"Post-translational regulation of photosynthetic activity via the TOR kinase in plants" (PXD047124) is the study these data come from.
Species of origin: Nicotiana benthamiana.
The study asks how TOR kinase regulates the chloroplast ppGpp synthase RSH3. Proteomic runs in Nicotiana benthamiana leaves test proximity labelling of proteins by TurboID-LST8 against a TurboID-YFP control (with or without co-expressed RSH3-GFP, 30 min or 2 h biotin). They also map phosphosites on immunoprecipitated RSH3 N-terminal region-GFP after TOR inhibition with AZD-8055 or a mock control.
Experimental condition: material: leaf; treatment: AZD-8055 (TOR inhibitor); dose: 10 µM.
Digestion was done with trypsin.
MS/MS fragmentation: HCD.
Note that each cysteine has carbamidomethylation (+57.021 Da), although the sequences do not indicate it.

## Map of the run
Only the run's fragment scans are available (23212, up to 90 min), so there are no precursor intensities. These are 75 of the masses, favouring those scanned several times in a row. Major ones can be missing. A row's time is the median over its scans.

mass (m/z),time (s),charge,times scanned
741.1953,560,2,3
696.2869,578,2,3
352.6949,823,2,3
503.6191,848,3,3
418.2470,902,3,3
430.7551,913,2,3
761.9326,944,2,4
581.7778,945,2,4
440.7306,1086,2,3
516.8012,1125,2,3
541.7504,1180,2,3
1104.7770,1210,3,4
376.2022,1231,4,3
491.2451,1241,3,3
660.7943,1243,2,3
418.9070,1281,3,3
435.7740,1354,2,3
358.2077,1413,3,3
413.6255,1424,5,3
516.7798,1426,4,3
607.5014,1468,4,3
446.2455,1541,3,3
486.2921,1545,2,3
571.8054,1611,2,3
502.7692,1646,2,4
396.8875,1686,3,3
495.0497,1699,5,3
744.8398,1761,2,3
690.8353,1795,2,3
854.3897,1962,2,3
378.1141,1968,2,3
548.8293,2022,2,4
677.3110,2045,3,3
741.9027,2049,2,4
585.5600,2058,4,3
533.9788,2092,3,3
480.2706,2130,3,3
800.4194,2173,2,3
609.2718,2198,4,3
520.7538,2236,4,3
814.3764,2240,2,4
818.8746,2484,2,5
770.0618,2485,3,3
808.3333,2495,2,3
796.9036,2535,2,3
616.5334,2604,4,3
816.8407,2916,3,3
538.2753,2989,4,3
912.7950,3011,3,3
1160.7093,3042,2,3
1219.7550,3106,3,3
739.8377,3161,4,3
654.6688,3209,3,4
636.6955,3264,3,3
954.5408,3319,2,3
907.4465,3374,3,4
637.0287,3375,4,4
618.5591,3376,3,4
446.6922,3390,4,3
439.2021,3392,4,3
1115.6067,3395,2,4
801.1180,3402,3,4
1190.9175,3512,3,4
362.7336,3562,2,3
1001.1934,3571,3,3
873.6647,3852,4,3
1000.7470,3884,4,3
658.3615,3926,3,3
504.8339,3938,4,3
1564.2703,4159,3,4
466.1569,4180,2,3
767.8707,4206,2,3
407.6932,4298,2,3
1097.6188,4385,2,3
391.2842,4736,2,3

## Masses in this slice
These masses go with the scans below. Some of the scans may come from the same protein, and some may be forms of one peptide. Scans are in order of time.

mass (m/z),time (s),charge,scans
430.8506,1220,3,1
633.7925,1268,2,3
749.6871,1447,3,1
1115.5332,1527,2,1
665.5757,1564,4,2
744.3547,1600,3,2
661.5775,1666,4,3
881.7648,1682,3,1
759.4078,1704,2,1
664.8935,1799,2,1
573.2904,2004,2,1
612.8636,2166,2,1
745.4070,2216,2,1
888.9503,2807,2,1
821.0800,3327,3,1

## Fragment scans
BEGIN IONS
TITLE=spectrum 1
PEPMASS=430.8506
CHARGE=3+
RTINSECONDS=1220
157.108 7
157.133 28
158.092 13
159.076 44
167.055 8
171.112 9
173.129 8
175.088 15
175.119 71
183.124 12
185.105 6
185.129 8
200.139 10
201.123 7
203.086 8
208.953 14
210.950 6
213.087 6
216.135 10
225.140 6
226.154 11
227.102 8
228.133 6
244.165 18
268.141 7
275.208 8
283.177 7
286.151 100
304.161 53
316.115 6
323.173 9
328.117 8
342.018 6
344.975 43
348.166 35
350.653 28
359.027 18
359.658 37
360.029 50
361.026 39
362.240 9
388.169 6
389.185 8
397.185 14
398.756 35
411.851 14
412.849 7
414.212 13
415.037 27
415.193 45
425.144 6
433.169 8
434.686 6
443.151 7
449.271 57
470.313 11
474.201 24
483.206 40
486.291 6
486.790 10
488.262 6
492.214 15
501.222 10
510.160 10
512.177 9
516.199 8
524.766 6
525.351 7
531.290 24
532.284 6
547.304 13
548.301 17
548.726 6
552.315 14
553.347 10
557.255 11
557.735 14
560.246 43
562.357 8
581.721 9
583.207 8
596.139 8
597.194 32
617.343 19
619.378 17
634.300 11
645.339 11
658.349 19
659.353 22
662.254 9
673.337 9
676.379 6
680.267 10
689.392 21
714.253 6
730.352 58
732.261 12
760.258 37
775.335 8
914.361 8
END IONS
Labelled peaks: nothing assigned
Peptide: none found

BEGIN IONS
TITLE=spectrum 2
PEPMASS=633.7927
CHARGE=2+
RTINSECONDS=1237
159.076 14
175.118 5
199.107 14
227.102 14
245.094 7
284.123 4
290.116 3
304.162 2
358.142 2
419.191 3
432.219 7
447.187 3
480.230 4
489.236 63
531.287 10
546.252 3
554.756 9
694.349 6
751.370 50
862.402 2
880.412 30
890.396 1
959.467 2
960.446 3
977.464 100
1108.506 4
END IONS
Labelled peaks: y1 +R at 175.12 | y2 +E at 304.16 | y3 +Q at 432.22 | y4 +V at 531.29 | y5 +Y at 694.35 | y6 +G at 751.37 | y7 +E at 880.41 | y8 +P at 977.46 | y8²⁺ at 489.24 | y9 +M at 1108.51 | y9²⁺ at 554.76 | b2 +SA at 159.08 | b3 +M at 290.12 | y7-H2O at 862.40 | y8-NH3 at 960.45 | y8-H2O²⁺ at 480.23 | int(PE-CO) at 199.11 | int(PE) at 227.10 | int(PEG) at 284.12 | int(MPE) at 358.14 | int(PEGY) at 447.19 | int(PEGYV) at 546.25
Peptide: SAMPEGYVQER - 0.99
Protein: Green fluorescent protein (gfp, W6KDG8, Nicotiana benthamiana)

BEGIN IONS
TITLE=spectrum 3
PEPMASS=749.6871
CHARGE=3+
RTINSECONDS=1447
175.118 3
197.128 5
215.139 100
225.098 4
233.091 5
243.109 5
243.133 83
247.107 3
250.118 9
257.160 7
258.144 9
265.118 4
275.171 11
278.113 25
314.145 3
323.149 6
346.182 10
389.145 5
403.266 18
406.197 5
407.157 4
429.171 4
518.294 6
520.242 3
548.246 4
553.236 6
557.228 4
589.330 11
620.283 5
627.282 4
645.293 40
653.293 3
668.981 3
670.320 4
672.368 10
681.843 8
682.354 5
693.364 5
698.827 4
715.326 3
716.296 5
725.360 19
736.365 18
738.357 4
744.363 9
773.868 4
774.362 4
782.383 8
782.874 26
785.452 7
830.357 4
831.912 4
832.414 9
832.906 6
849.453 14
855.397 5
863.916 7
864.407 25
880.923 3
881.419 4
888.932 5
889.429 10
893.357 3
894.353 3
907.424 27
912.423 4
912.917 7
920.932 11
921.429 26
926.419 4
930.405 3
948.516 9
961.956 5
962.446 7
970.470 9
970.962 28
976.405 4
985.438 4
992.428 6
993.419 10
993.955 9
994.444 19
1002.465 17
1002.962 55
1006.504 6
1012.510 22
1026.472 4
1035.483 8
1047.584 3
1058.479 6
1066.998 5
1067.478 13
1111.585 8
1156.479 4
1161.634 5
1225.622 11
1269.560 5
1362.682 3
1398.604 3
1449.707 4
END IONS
Labelled peaks: y2 +QK at 275.17 | y3 +K at 403.27 | y4 +D at 518.29 | y5 +A at 589.33 | y6 +M(ox) at 736.37 | y7 +I at 849.45 | y8 +Y at 1012.51 | y9 +V at 1111.59 | y10 +N at 1225.62 | y11 +H at 1362.68 | y11²⁺ at 681.84 | y12 +S at 1449.71 | y12²⁺ at 725.36 | y13²⁺ +N(deam) at 782.87 | y14²⁺ +Y at 864.41 | y15²⁺ +N at 921.43 | y16²⁺ +Y at 1002.96 | y17²⁺ +E at 1067.48 | b2 +LE at 243.13 | b3 +Y at 406.20 | b4 +N at 520.24 | b11 at 1398.60 | y2-H2O at 257.16 | y2-NH3 at 258.14 | y6-CH4SO at 672.37 | y7-CH4SO at 785.45 | y7-NH3 at 832.41 | y8-CH4SO at 948.52 | y9-CH4SO at 1047.58 | y12-CH4SO²⁺ at 693.36 | y13-H2O²⁺ at 773.87 | y13-NH3²⁺ at 774.36 | y14-H2O²⁺ at 855.40 | y15-CH4SO²⁺ at 889.43 | y15-H2O²⁺ at 912.42 | y15-NH3²⁺ at 912.92 | y16-CH4SO²⁺ at 970.96 | y16-H2O²⁺ at 993.96 | y16-NH3²⁺ at 994.44 | y17-CH4SO²⁺ at 1035.48 | y17-H2O²⁺ at 1058.48 | a2 at 215.14 | int(SH) at 225.10 | int(YN-CO) at 250.12 | int(YN) at 278.11 | int(EYN-H2O) at 389.15 | int(EYN) at 407.16
Peptide: LEYNYN(deam)SHNVYIM(ox)ADKQK - 0.90; or LEYN(deam)YNSHNVYIM(ox)ADKQK - 0.05
The site of the modification is ambiguous.
Protein: Green fluorescent protein (gfp, W6KDG8, Nicotiana benthamiana)

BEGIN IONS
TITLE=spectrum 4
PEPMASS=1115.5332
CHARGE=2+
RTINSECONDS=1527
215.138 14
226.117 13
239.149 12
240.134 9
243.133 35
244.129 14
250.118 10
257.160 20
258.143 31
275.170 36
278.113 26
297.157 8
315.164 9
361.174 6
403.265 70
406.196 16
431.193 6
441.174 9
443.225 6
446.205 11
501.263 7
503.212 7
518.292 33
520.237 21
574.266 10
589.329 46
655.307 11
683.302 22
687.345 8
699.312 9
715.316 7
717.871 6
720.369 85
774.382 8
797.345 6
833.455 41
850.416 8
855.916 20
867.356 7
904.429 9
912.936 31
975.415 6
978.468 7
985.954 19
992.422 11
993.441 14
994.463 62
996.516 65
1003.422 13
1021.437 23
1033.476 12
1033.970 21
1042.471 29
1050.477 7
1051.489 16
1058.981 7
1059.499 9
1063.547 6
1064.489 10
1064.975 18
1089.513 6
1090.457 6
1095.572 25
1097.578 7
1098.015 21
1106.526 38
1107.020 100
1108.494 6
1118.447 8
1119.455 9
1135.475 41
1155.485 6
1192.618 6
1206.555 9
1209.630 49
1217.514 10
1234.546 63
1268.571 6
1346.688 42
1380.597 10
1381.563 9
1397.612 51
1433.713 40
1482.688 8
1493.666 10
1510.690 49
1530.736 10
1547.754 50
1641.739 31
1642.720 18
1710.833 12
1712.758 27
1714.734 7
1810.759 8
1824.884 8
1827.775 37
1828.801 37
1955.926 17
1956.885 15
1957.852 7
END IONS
Compared with scan 3, the neutral mass is about 16.99 Da lighter. Shared peaks include scan 3's b2, b3, b4, y2, y3, y4 and y5. Shifted by that mass, divided by the ion's charge: that scan's y13²⁺ to 774.38, y14²⁺ to 855.92, y15²⁺ to 912.94, y16²⁺ to 994.46, y17²⁺ to 1058.98.
Labelled peaks: y2 +QK at 275.17 | y3 +K at 403.27 | y4 +D at 518.29 | y5 +A at 589.33 | y6 +M at 720.37 | y7 +I at 833.46 | y8 +Y at 996.52 | y9 +V at 1095.57 | y10 +N at 1209.63 | y11 +H at 1346.69 | y12 +S at 1433.71 | y13 +N at 1547.75 | y13²⁺ at 774.38 | y14 +Y at 1710.83 | y14²⁺ at 855.92 | y15 +N at 1824.88 | y15²⁺ at 912.94 | y16²⁺ +Y at 994.46 | y17²⁺ +E at 1058.98 | b2 +LE at 243.13 | b3 +Y at 406.20 | b4 +N at 520.24 | b5 +Y at 683.30 | b6 +N at 797.35 | b8 +SH at 1021.44 | b9 +N at 1135.48 | b10 +V at 1234.55 | b11 +Y at 1397.61 | b11²⁺ at 699.31 | b12 +I at 1510.69 | b13 +M at 1641.74 | b14 +A at 1712.76 | b15 +D at 1827.78 | b17²⁺ +KQ at 1042.47 | y2-H2O at 257.16 | y2-NH3 at 258.14 | y4-NH3 at 501.26 | y10-NH3 at 1192.62 | y13-NH3 at 1530.74 | y15-NH3²⁺ at 904.43 | y16-NH3²⁺ at 985.95 | y17-NH3²⁺ at 1050.48 | b4-NH3 at 503.21 | b7-NH3 at 867.36 | b8-H2O at 1003.42 | b9-NH3 at 1118.45 | b10-NH3 at 1217.51 | b11-NH3 at 1380.60 | b12-NH3 at 1493.67 | b15-NH3 at 1810.76 | b17-H2O²⁺ at 1033.48 | b17-NH3²⁺ at 1033.97 | a2 at 215.14 | a5 at 655.31 | a8 at 993.44 | a10 at 1206.56 | a12 at 1482.69 | precursor-H2O²⁺ at 1106.53 | precursor-NH3²⁺ at 1107.02 | int(DK) at 244.13 | int(YN-CO) at 250.12 | int(YN) at 278.11 | int(ADK) at 315.16 | int(IMAD) at 431.19 | int(YNY) at 441.17 | int(ADKQ) at 443.23 | int(MADK) at 446.21 | b9-NH3 isotope at 1119.46
Peptide: LEYNYNSHNVYIMADKQK - 0.99
Protein: Green fluorescent protein (gfp, W6KDG8, Nicotiana benthamiana)

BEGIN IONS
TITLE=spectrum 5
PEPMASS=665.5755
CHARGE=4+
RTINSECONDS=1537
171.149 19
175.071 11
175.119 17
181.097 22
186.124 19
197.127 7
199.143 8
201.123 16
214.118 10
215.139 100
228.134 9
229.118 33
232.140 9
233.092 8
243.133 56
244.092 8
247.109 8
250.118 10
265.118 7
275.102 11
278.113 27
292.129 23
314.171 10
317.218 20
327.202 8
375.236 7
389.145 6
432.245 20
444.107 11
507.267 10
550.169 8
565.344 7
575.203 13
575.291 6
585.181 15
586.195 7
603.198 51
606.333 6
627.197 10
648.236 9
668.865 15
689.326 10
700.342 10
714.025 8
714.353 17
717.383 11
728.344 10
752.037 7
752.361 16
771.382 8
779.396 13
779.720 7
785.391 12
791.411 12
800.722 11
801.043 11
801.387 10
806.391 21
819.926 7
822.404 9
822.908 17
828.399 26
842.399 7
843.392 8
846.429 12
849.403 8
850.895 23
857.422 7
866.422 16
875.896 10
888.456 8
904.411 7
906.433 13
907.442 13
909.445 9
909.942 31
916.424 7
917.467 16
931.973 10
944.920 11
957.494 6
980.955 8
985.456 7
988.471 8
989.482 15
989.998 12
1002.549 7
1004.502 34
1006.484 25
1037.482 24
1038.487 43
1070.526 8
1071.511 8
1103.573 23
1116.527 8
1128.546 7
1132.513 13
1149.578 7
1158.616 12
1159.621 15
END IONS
Against scan 4, the neutral mass is about 429.22 Da heavier. Shared peaks include scan 4's b2. Moved by the same mass, divided by the ion's charge: that scan's y6 to 1149.58 (y10 here), y14²⁺ to 1070.53 (y18²⁺ here).
Labelled peaks: y3 +GIK at 317.22 | y4 +N(deam) at 432.25 | y9 at 1002.55 | y10 +M(ox) at 1149.58 | y10²⁺ at 575.29 | y14²⁺ at 819.93 | y15²⁺ +H at 888.46 | y16²⁺ +S at 931.97 | y18²⁺ +YN at 1070.53 | y18³⁺ at 714.03 | y19³⁺ +N at 752.04 | y20³⁺ +Y at 806.39 | y21³⁺ +E at 849.40 | b2 +LE at 243.13 | a2 at 215.14 | y18³⁺ isotope at 714.35
Peptide: LEYNYNSHNVYIM(ox)ADKQKN(deam)GIK - 0.98
Protein: Green fluorescent protein (gfp, W6KDG8, Nicotiana benthamiana)

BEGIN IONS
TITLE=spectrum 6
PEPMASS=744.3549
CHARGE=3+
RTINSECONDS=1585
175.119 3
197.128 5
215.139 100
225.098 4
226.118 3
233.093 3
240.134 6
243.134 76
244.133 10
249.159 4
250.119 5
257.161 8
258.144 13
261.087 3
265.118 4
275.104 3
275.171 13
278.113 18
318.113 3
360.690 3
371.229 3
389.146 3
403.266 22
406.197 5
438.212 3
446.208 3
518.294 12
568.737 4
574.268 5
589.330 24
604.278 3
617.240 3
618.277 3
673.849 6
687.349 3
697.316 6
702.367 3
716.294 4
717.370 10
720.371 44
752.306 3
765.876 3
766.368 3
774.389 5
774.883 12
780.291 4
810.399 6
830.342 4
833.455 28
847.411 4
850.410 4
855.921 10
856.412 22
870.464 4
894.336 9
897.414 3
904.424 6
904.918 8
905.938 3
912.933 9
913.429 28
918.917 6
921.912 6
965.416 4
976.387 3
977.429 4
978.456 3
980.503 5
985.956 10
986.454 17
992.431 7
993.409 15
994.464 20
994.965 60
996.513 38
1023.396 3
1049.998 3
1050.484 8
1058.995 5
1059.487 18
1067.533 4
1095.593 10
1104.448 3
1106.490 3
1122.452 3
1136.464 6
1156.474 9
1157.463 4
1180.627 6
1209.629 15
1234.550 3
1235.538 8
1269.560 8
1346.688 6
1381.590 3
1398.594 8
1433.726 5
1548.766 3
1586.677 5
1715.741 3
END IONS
Against scan 4, this peptide measures about 0.99 Da heavier. Recurring here: scan 4's y5, y6, y7, y8, y9, y10, y11 and y12. Moved by the same mass, divided by the ion's charge: scan 4's b9 to 1136.46, b10 to 1235.54, b11 to 1398.59, y13 to 1548.77, y13²⁺ to 774.88.
Labelled peaks: y2 +QK at 275.17 | y3 +K at 403.27 | y4 +D at 518.29 | y5 +A at 589.33 | y6 +M at 720.37 | y6²⁺ at 360.69 | y7 +I at 833.46 | y8 +Y at 996.51 | y9 +V at 1095.59 | y10 +N at 1209.63 | y11 +H at 1346.69 | y11²⁺ at 673.85 | y12 +S at 1433.73 | y12²⁺ at 717.37 | y13 +N(deam) at 1548.77 | y13²⁺ at 774.88 | y14²⁺ +Y at 856.41 | y15²⁺ +N at 913.43 | y16²⁺ +Y at 994.97 | y17²⁺ +E at 1059.49 | b2 +LE at 243.13 | b3 +Y at 406.20 | b9 at 1136.46 | b9²⁺ at 568.74 | b10 +V at 1235.54 | b10²⁺ at 618.28 | b11 +Y at 1398.59 | y2-H2O at 257.16 | y2-NH3 at 258.14 | y6-H2O at 702.37 | y13-H2O²⁺ at 765.88 | y13-NH3²⁺ at 766.37 | y14-H2O²⁺ at 847.41 | y15-H2O²⁺ at 904.42 | y15-NH3²⁺ at 904.92 | y16-H2O²⁺ at 985.96 | y16-NH3²⁺ at 986.45 | y17-H2O²⁺ at 1050.48 | a2 at 215.14 | int(SH) at 225.10 | int(YN-CO) at 250.12 | int(YN) at 278.11 | int(MAD) at 318.11 | int(SHNV) at 438.21 | int(MADK) at 446.21
Peptide: LEYNYN(deam)SHNVYIMADKQK - 0.70; or LEYN(deam)YNSHNVYIMADKQK - 0.25
The site of the modification is ambiguous.
Protein: Green fluorescent protein (gfp, W6KDG8, Nicotiana benthamiana)

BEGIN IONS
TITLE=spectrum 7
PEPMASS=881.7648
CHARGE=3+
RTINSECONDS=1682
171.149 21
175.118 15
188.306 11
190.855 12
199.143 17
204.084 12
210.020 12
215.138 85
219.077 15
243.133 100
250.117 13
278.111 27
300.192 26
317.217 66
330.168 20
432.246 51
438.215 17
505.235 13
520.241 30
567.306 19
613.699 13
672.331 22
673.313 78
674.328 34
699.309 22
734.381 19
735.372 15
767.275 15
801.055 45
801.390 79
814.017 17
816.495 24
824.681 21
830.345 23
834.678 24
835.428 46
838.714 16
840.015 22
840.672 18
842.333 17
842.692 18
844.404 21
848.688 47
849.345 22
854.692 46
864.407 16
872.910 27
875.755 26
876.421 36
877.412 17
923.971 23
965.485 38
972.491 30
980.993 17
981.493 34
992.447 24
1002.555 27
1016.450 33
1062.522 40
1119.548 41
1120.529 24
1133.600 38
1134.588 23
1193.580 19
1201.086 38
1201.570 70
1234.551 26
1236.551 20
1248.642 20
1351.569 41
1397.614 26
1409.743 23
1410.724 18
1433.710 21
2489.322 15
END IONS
Relative to scan 5, the neutral mass is about 16.00 Da lighter. The peaks in common include scan 5's b2, y3, y4 and y9. Shifted by that mass, divided by the ion's charge: scan 5's y10 to 1133.60, y16²⁺ to 923.97, y18²⁺ to 1062.52, y20³⁺ to 801.06.
Labelled peaks: y3 +GIK at 317.22 | y4 +N(deam) at 432.25 | y7 +KQK at 816.50 | y9 +AD at 1002.56 | y10 +M at 1133.60 | y10²⁺ at 567.31 | y12 +YI at 1409.74 | y16²⁺ at 923.97 | y17²⁺ +N at 980.99 | y18²⁺ +Y at 1062.52 | y19²⁺ +N at 1119.55 | y20²⁺ +Y at 1201.09 | y20³⁺ at 801.06 | b2 +LE at 243.13 | b4 +YN at 520.24 | b10 at 1234.55 | b11 +Y at 1397.61 | b11²⁺ at 699.31 | y3-NH3 at 300.19 | y17-NH3²⁺ at 972.49 | a2 at 215.14 | precursor-H2O³⁺ at 875.76 | y20³⁺ isotope at 801.39 | y17²⁺ isotope at 981.49
Peptide: LEYNYNSHNVYIMADKQKN(deam)GIK - 0.98
Protein: Green fluorescent protein (gfp, W6KDG8, Nicotiana benthamiana)

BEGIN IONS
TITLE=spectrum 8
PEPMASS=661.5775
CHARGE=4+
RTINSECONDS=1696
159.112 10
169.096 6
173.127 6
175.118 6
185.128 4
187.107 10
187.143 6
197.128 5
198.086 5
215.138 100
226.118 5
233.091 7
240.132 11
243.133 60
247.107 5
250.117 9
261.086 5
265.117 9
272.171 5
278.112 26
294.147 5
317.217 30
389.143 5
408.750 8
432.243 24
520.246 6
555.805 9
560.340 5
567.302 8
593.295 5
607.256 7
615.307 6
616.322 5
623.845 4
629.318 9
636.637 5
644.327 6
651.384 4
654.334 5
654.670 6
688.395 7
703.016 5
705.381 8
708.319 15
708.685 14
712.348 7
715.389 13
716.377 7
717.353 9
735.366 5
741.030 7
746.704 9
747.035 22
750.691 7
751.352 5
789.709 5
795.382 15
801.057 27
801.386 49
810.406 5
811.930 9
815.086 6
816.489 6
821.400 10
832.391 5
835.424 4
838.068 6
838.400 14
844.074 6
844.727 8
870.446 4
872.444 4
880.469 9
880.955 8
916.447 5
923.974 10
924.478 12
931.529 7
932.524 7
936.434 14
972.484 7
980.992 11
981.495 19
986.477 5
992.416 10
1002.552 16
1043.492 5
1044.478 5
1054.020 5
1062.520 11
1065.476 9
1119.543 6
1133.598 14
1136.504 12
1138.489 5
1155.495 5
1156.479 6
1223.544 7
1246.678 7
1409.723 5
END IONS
Same neutral mass as scan 7, at another charge and at about the same time. Recurring here: that scan's y10, y10²⁺, y12, y16²⁺, y17²⁺, y18²⁺, y19²⁺ and y20³⁺.
Labelled peaks: y3 +GIK at 317.22 | y3²⁺ at 159.11 | y4 +N(deam) at 432.24 | y5 +K at 560.34 | y6 +Q at 688.40 | y7 +K at 816.49 | y7²⁺ at 408.75 | y8 +D at 931.53 | y9 +A at 1002.55 | y10 +M at 1133.60 | y10²⁺ at 567.30 | y11 +I at 1246.68 | y11²⁺ at 623.85 | y12 +Y at 1409.72 | y12²⁺ at 705.38 | y14²⁺ +NV at 811.93 | y15²⁺ +H at 880.47 | y16²⁺ +S at 923.97 | y16³⁺ at 616.32 | y17²⁺ +N at 980.99 | y17³⁺ at 654.33 | y18²⁺ +Y at 1062.52 | y18³⁺ at 708.69 | y19²⁺ +N at 1119.54 | y19³⁺ at 746.70 | y20³⁺ +Y at 801.06 | y21³⁺ +E at 844.07 | b2 +LE at 243.13 | b4 +YN at 520.25 | b20³⁺ at 795.38 | y17-NH3²⁺ at 972.48 | y18-NH3²⁺ at 1054.02 | a2 at 215.14 | int(YN-CO) at 250.12 | int(YN) at 278.11 | y17³⁺ isotope at 654.67 | y19³⁺ isotope at 747.04 | y20³⁺ isotope at 801.39 | y16²⁺ isotope at 924.48 | y17²⁺ isotope at 981.50
Peptide: LEYNYNSHNVYIMADKQKN(deam)GIK - 0.99
Protein: Green fluorescent protein (gfp, W6KDG8, Nicotiana benthamiana)

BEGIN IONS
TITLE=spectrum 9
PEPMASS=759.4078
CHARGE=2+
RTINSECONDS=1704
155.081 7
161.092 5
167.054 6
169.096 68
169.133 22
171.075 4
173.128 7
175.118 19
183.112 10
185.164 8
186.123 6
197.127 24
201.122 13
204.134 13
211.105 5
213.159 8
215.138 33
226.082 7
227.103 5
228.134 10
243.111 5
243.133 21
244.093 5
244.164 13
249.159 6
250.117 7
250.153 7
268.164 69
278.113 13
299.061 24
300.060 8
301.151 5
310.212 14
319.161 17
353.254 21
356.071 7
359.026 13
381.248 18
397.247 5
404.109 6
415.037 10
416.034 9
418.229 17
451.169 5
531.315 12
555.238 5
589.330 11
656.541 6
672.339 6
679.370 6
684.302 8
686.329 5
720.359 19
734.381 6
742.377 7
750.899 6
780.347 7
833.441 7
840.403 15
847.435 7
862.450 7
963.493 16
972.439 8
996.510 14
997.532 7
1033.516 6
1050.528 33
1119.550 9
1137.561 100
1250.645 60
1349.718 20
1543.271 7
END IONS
Labelled peaks: y2 +GK at 204.13 | y3 +D at 319.16 | y4 +V at 418.23 | y5 +L at 531.32 | y8 +TET at 862.45 | y9 +T at 963.49 | y10 +S at 1050.53 | y11 +S at 1137.56 | y12 +I at 1250.65 | y13 +V at 1349.72 | b2 +AP at 169.10 | b3 +V at 268.16 | b4 +I at 381.25 | y2-H2O at 186.12 | y3-H2O at 301.15 | y11-H2O at 1119.55 | b3-H2O at 250.15 | a4 at 353.25 | precursor-NH3²⁺ at 750.90 | int(PV-CO) at 169.13 | int(IS-CO) at 173.13 | int(IS-H2O) at 183.11 | int(VI-CO) at 185.16 | int(PV) at 197.13 | int(IS) at 201.12 | int(VI) at 213.16 | int(TL) at 215.14 | int(PVI) at 310.21 | int(PVIS) at 397.25
Peptide: APVISSTTETLVDGK - 0.99
Protein: Uncharacterized protein LOC104231894 (LOC104231894, A0A1U7WTL3, Nicotiana sylvestris)

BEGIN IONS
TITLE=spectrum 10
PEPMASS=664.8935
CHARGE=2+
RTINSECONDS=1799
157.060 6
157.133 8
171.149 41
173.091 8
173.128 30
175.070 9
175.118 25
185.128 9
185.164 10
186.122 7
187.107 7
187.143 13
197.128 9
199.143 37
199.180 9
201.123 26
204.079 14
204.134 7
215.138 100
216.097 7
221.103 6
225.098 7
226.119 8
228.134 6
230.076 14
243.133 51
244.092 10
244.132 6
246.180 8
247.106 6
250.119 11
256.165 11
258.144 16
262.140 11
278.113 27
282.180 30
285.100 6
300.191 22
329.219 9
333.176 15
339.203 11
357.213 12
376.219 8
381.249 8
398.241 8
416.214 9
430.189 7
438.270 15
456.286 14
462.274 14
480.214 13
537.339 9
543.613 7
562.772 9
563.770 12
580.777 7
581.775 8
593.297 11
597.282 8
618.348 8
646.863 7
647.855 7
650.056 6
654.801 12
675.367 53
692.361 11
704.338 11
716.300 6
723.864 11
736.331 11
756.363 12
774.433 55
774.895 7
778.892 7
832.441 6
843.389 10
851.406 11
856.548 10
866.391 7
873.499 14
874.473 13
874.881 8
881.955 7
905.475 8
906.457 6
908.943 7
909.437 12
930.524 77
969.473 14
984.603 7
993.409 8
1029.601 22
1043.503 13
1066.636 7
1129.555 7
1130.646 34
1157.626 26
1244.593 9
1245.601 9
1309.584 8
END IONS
Labelled peaks: y2 +VK at 246.18 | y6 at 618.35 | y7 +G at 675.37 | y8 +V at 774.43 | y9 +V at 873.50 | y10 +G at 930.52 | y11 +V at 1029.60 | y12 +T at 1130.65 | b2 +VV at 199.14 | b3 +T at 300.19 | b5 +VG at 456.29 | b3-H2O at 282.18 | b4-H2O at 381.25 | b5-H2O at 438.27 | b6-H2O at 537.34 | a2 at 171.15 | int(VGV) at 256.17 | int(TVG) at 258.14 | int(VTVG) at 357.21
Peptide: VVTVGVVGGSDLVK - 0.99
Protein: Phosphomannomutase (PMM, Q1W375, Nicotiana benthamiana)

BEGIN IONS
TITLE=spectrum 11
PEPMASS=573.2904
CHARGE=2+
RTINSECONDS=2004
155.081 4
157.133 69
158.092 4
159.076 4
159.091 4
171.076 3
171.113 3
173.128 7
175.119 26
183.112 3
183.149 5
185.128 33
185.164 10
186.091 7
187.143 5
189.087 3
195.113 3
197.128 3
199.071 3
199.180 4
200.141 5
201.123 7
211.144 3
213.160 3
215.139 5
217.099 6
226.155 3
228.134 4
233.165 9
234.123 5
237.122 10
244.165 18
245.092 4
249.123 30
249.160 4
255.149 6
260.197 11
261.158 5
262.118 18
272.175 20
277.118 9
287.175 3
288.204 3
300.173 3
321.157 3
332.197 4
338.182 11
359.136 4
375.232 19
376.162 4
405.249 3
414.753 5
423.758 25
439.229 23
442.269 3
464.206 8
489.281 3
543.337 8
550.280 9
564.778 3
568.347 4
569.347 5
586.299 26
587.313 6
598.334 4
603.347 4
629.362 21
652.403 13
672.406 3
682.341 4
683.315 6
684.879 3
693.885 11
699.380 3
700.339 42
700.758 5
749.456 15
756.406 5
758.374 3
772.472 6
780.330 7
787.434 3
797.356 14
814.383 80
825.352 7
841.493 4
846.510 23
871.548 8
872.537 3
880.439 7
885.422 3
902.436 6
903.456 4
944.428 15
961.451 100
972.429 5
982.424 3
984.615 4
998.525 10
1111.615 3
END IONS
Labelled peaks: y1 +R at 175.12 | y2 +Y at 338.18 | y3 +T at 439.23 | y4 +F at 586.30 | y5 +N at 700.34 | y6 +N at 814.38 | y7 +F at 961.45 | b2 +AL at 185.13 | b3 +F at 332.20 | y1-NH3 at 158.09 | y2-NH3 at 321.16 | y5-NH3 at 683.32 | y6-NH3 at 797.36 | y7-NH3 at 944.43 | a2 at 157.13 | precursor-NH3²⁺ at 564.78 | int(LF-CO) at 233.17 | int(FN-CO) at 234.12 | int(FT) at 249.12 | int(LF) at 261.16 | int(FN) at 262.12 | int(FNN) at 376.16
Peptide: ALFNNFTYR - 0.99
Protein: BAG family molecular chaperone regulator 7 (LOC104242761, A0A1U7XVV9, Nicotiana sylvestris)

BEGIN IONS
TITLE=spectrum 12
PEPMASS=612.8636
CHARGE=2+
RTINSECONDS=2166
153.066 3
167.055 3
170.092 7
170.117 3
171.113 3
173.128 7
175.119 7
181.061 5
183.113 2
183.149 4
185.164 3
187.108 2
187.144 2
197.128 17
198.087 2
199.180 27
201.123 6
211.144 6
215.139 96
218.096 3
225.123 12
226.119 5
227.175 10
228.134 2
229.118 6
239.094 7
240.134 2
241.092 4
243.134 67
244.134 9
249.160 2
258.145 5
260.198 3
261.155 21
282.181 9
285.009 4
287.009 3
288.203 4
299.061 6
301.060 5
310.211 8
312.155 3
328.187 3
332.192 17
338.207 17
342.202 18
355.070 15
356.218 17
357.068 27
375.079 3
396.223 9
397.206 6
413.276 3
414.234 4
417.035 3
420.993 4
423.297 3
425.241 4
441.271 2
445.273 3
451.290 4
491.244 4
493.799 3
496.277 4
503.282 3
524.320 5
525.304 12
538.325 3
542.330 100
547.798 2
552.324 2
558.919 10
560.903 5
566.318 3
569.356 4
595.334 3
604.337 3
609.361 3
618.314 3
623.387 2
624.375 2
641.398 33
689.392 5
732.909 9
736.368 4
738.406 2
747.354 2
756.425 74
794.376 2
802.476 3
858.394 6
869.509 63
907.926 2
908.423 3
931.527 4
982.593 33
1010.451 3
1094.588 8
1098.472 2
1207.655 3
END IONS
Labelled peaks: y2 +NK at 261.16 | y3 +A at 332.19 | y4 +L at 445.27 | y5 +P at 542.33 | y6 +V at 641.40 | y7 +D at 756.43 | y8 +I at 869.51 | y9 +I at 982.59 | b2 +EI at 243.13 | b3 +I at 356.22 | y5-NH3 at 525.30 | y6-NH3 at 624.38 | b2-H2O at 225.12 | b3-H2O at 338.21 | b4-H2O at 451.29 | b5-H2O at 566.32 | a2 at 215.14 | int(PL-CO) at 183.15 | int(VP) at 197.13 | int(II-CO) at 199.18 | int(ID-CO) at 201.12 | int(PL) at 211.14 | int(II) at 227.18 | int(ID) at 229.12 | int(PLA) at 282.18 | int(VPL) at 310.21 | int(DVP) at 312.16 | int(IDV) at 328.19 | int(IID) at 342.20 | int(PLAN) at 396.22 | int(IDVP) at 425.24 | int(IIDV) at 441.27
Peptide: EIIIDVPLANK - 0.99
Protein: Photosystem I reaction center subunit III (LOC104229855, A0A1U7WUA1, Nicotiana sylvestris)

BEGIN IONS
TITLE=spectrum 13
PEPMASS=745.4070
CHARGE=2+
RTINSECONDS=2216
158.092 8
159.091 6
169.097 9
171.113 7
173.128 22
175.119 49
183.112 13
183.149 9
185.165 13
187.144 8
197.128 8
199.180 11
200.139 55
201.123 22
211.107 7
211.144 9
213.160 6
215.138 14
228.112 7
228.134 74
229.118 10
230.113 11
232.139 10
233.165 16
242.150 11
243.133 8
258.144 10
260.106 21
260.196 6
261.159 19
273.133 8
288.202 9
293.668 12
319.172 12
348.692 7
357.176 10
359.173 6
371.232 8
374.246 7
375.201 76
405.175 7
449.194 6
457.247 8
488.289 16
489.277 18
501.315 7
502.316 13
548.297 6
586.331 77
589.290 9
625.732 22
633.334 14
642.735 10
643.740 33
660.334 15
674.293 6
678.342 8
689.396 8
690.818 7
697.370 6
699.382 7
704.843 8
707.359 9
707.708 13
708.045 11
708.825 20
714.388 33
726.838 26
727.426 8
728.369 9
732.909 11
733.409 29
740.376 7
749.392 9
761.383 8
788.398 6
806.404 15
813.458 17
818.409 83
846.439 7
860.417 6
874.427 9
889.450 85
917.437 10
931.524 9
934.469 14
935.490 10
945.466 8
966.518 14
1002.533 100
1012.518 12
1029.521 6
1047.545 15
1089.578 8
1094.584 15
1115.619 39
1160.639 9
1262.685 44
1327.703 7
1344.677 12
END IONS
Labelled peaks: y1 +R at 175.12 | y2 +G at 232.14 | y3 +S at 319.17 | y6 +SNI at 633.33 | y7 +Q at 761.38 | y8 +G at 818.41 | y9 +A at 889.45 | y10 +L at 1002.53 | y11 +I at 1115.62 | y12 +F at 1262.69 | b2 +NI at 228.13 | b3 +F at 375.20 | b4 +I at 488.29 | y1-NH3 at 158.09 | b2-NH3 at 211.11 | a2 at 200.14 | int(LAG) at 242.15 | int(ISG) at 258.14 | int(IFI) at 374.25
Peptide: NIFILAGQSNISGR - 0.99
Protein: Probable carbohydrate esterase At4g34215 (LOC104248824, A0A1U7YK00, Nicotiana sylvestris)

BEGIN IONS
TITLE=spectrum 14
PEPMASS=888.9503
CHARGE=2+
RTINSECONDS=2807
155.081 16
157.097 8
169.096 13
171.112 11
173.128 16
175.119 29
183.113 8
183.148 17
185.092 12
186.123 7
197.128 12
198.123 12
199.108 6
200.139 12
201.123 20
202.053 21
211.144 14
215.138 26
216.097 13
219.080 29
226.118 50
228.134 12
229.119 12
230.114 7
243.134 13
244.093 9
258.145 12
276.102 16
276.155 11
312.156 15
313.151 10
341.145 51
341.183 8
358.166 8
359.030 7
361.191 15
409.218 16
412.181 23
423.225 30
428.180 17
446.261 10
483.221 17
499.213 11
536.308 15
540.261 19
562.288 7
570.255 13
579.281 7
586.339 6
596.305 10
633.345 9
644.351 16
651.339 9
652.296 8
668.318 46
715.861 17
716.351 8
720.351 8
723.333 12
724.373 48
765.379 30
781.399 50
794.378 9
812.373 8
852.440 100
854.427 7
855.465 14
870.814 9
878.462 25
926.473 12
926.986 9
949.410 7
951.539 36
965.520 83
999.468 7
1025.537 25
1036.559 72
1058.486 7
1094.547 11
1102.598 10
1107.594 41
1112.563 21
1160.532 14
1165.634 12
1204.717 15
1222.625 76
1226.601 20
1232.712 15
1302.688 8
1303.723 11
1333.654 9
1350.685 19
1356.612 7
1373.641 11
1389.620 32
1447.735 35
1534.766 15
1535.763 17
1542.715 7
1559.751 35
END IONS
Labelled peaks: y1 +R at 175.12 | y3 +SF at 409.22 | y4 +M at 540.26 | y5 +Q at 668.32 | y6 +I at 781.40 | y7 +A at 852.44 | y8 +L at 965.52 | y9 +A at 1036.56 | y10 +A at 1107.59 | y11 +D at 1222.63 | y12 +Q at 1350.69 | y13 +P at 1447.74 | y13²⁺ at 724.37 | y14 +S at 1534.77 | b2 +EI at 243.13 | b8 at 812.37 | y12-NH3 at 1333.65 | y13-NH3²⁺ at 715.86 | b3-H2O at 312.16 | b6-H2O at 652.30 | b7-H2O at 723.33 | b8-H2O at 794.38 | a2 at 215.14 | int(SP-CO) at 157.10 | int(IS-CO) at 173.13 | int(IS-H2O) at 183.11 | int(SP) at 185.09 | int(PQ-CO) at 198.12 | int(IS) at 201.12 | int(QD-CO) at 216.10 | int(MS) at 219.08 | int(PQ) at 226.12 | int(QD) at 244.09 | int(SPQ) at 313.15 | int(PQD) at 341.15 | int(PQDA) at 412.18 | int(SPQD) at 428.18 | int(PQDAA) at 483.22 | int(PQDAAL) at 596.31 | y14 isotope at 1535.76
Peptide: EISPQDAALAIQMSFR - 0.99
Protein: BAG family molecular chaperone regulator 7 (LOC104242761, A0A1U7XVV9, Nicotiana sylvestris)

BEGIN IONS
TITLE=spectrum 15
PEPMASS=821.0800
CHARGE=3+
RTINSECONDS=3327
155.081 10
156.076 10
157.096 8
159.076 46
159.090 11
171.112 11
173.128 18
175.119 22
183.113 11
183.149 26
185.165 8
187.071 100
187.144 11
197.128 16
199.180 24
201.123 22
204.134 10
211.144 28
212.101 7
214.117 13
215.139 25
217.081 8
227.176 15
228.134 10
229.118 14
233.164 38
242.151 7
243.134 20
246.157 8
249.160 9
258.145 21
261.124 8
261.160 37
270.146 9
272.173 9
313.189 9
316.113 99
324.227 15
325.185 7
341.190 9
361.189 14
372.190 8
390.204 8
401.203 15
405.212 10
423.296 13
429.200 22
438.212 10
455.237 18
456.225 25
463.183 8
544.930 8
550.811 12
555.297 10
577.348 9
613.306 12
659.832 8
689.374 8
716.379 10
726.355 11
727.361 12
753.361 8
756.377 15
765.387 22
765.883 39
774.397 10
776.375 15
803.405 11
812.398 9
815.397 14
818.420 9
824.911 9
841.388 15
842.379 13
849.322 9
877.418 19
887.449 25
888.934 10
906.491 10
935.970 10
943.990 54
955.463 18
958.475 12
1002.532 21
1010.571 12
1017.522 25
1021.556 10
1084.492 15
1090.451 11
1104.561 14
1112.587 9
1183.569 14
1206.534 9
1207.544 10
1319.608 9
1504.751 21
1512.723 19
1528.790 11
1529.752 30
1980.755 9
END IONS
Labelled peaks: y3 +GHK at 341.19 | y4 +N at 455.24 | y7 +GDV at 726.36 | y8 +D at 841.39 | y11 +VE(al)L at 1206.53 | y12 +L at 1319.61 | y14 +PI at 1529.75 | y14²⁺ at 765.39 | b2 +GE at 187.07 | b3 +E at 316.11 | b4 +L at 429.20 | y4-NH3 at 438.21 | y10-NH3 at 1090.45 | y14-NH3 at 1512.72 | y14-H2O²⁺ at 756.38 | a2 at 159.08 | a4 at 401.20 | precursor-NH3³⁺ at 815.40 | int(TGV) at 258.15 | int(PIL) at 324.23 | int(ELF-H2O) at 372.19 | int(ELF) at 390.20 | int(FTGV) at 405.21 | int(VPIL) at 423.30 | y14²⁺ isotope at 765.88 | y11 isotope at 1207.54
Peptide: GEELFTGVVPILVELDGDVNGHK and an aluminium ion in place of three protons (+23.958 Da), position not fixed by the fragments - 0.40; or none of these - 0.60
Protein: Green fluorescent protein (gfp, W6KDG8, Nicotiana benthamiana), if the peptide is right

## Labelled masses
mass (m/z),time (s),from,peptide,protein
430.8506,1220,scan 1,unknown,-
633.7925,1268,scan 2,SAMPEGYVQER,gfp
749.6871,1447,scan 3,LEYNYN(deam)SHNVYIM(ox)ADKQK (site uncertain),gfp
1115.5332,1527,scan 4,LEYNYNSHNVYIMADKQK,gfp
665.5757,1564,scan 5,LEYNYNSHNVYIM(ox)ADKQKN(deam)GIK,gfp
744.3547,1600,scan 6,LEYNYN(deam)SHNVYIMADKQK (site uncertain),gfp
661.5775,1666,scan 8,LEYNYNSHNVYIMADKQKN(deam)GIK,gfp
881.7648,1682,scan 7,LEYNYNSHNVYIMADKQKN(deam)GIK,gfp
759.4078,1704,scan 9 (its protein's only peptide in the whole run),APVISSTTETLVDGK,Uncharacterized protein LOC104231894 (A0A1U7WTL3) (rests on one peptide)
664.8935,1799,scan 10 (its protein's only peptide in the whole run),VVTVGVVGGSDLVK,PMM (rests on one peptide)
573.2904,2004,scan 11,ALFNNFTYR,BAG family molecular chaperone regulator 7 (A0A1U7XVV9)
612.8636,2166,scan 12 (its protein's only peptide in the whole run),EIIIDVPLANK,Photosystem I reaction center subunit III (A0A1U7WUA1) (rests on one peptide)
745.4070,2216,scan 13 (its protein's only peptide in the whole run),NIFILAGQSNISGR,Probable carbohydrate esterase At4g34215 (A0A1U7YK00) (rests on one peptide)
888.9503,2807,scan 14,EISPQDAALAIQMSFR,BAG family molecular chaperone regulator 7 (A0A1U7XVV9)
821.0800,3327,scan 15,"GEELFTGVVPILVELDGDVNGHK and an aluminium ion in place of three protons (+23.958 Da), position not fixed by the fragments (only a guess)","gfp, if the peptide is right"

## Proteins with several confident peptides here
- Scans 2, 3, 4, 5, 6, 7 and 8: 3 peptides of Green fluorescent protein (gfp, W6KDG8, Nicotiana benthamiana). These scans cover residues 86-96 and 141-162 of its 238 residues. Scan 15 may belong here too.
- Scans 11 and 14: 2 peptides of BAG family molecular chaperone regulator 7 (LOC104242761, A0A1U7XVV9, Nicotiana sylvestris). These scans cover residues 252-267 and 295-303 of its 407 residues.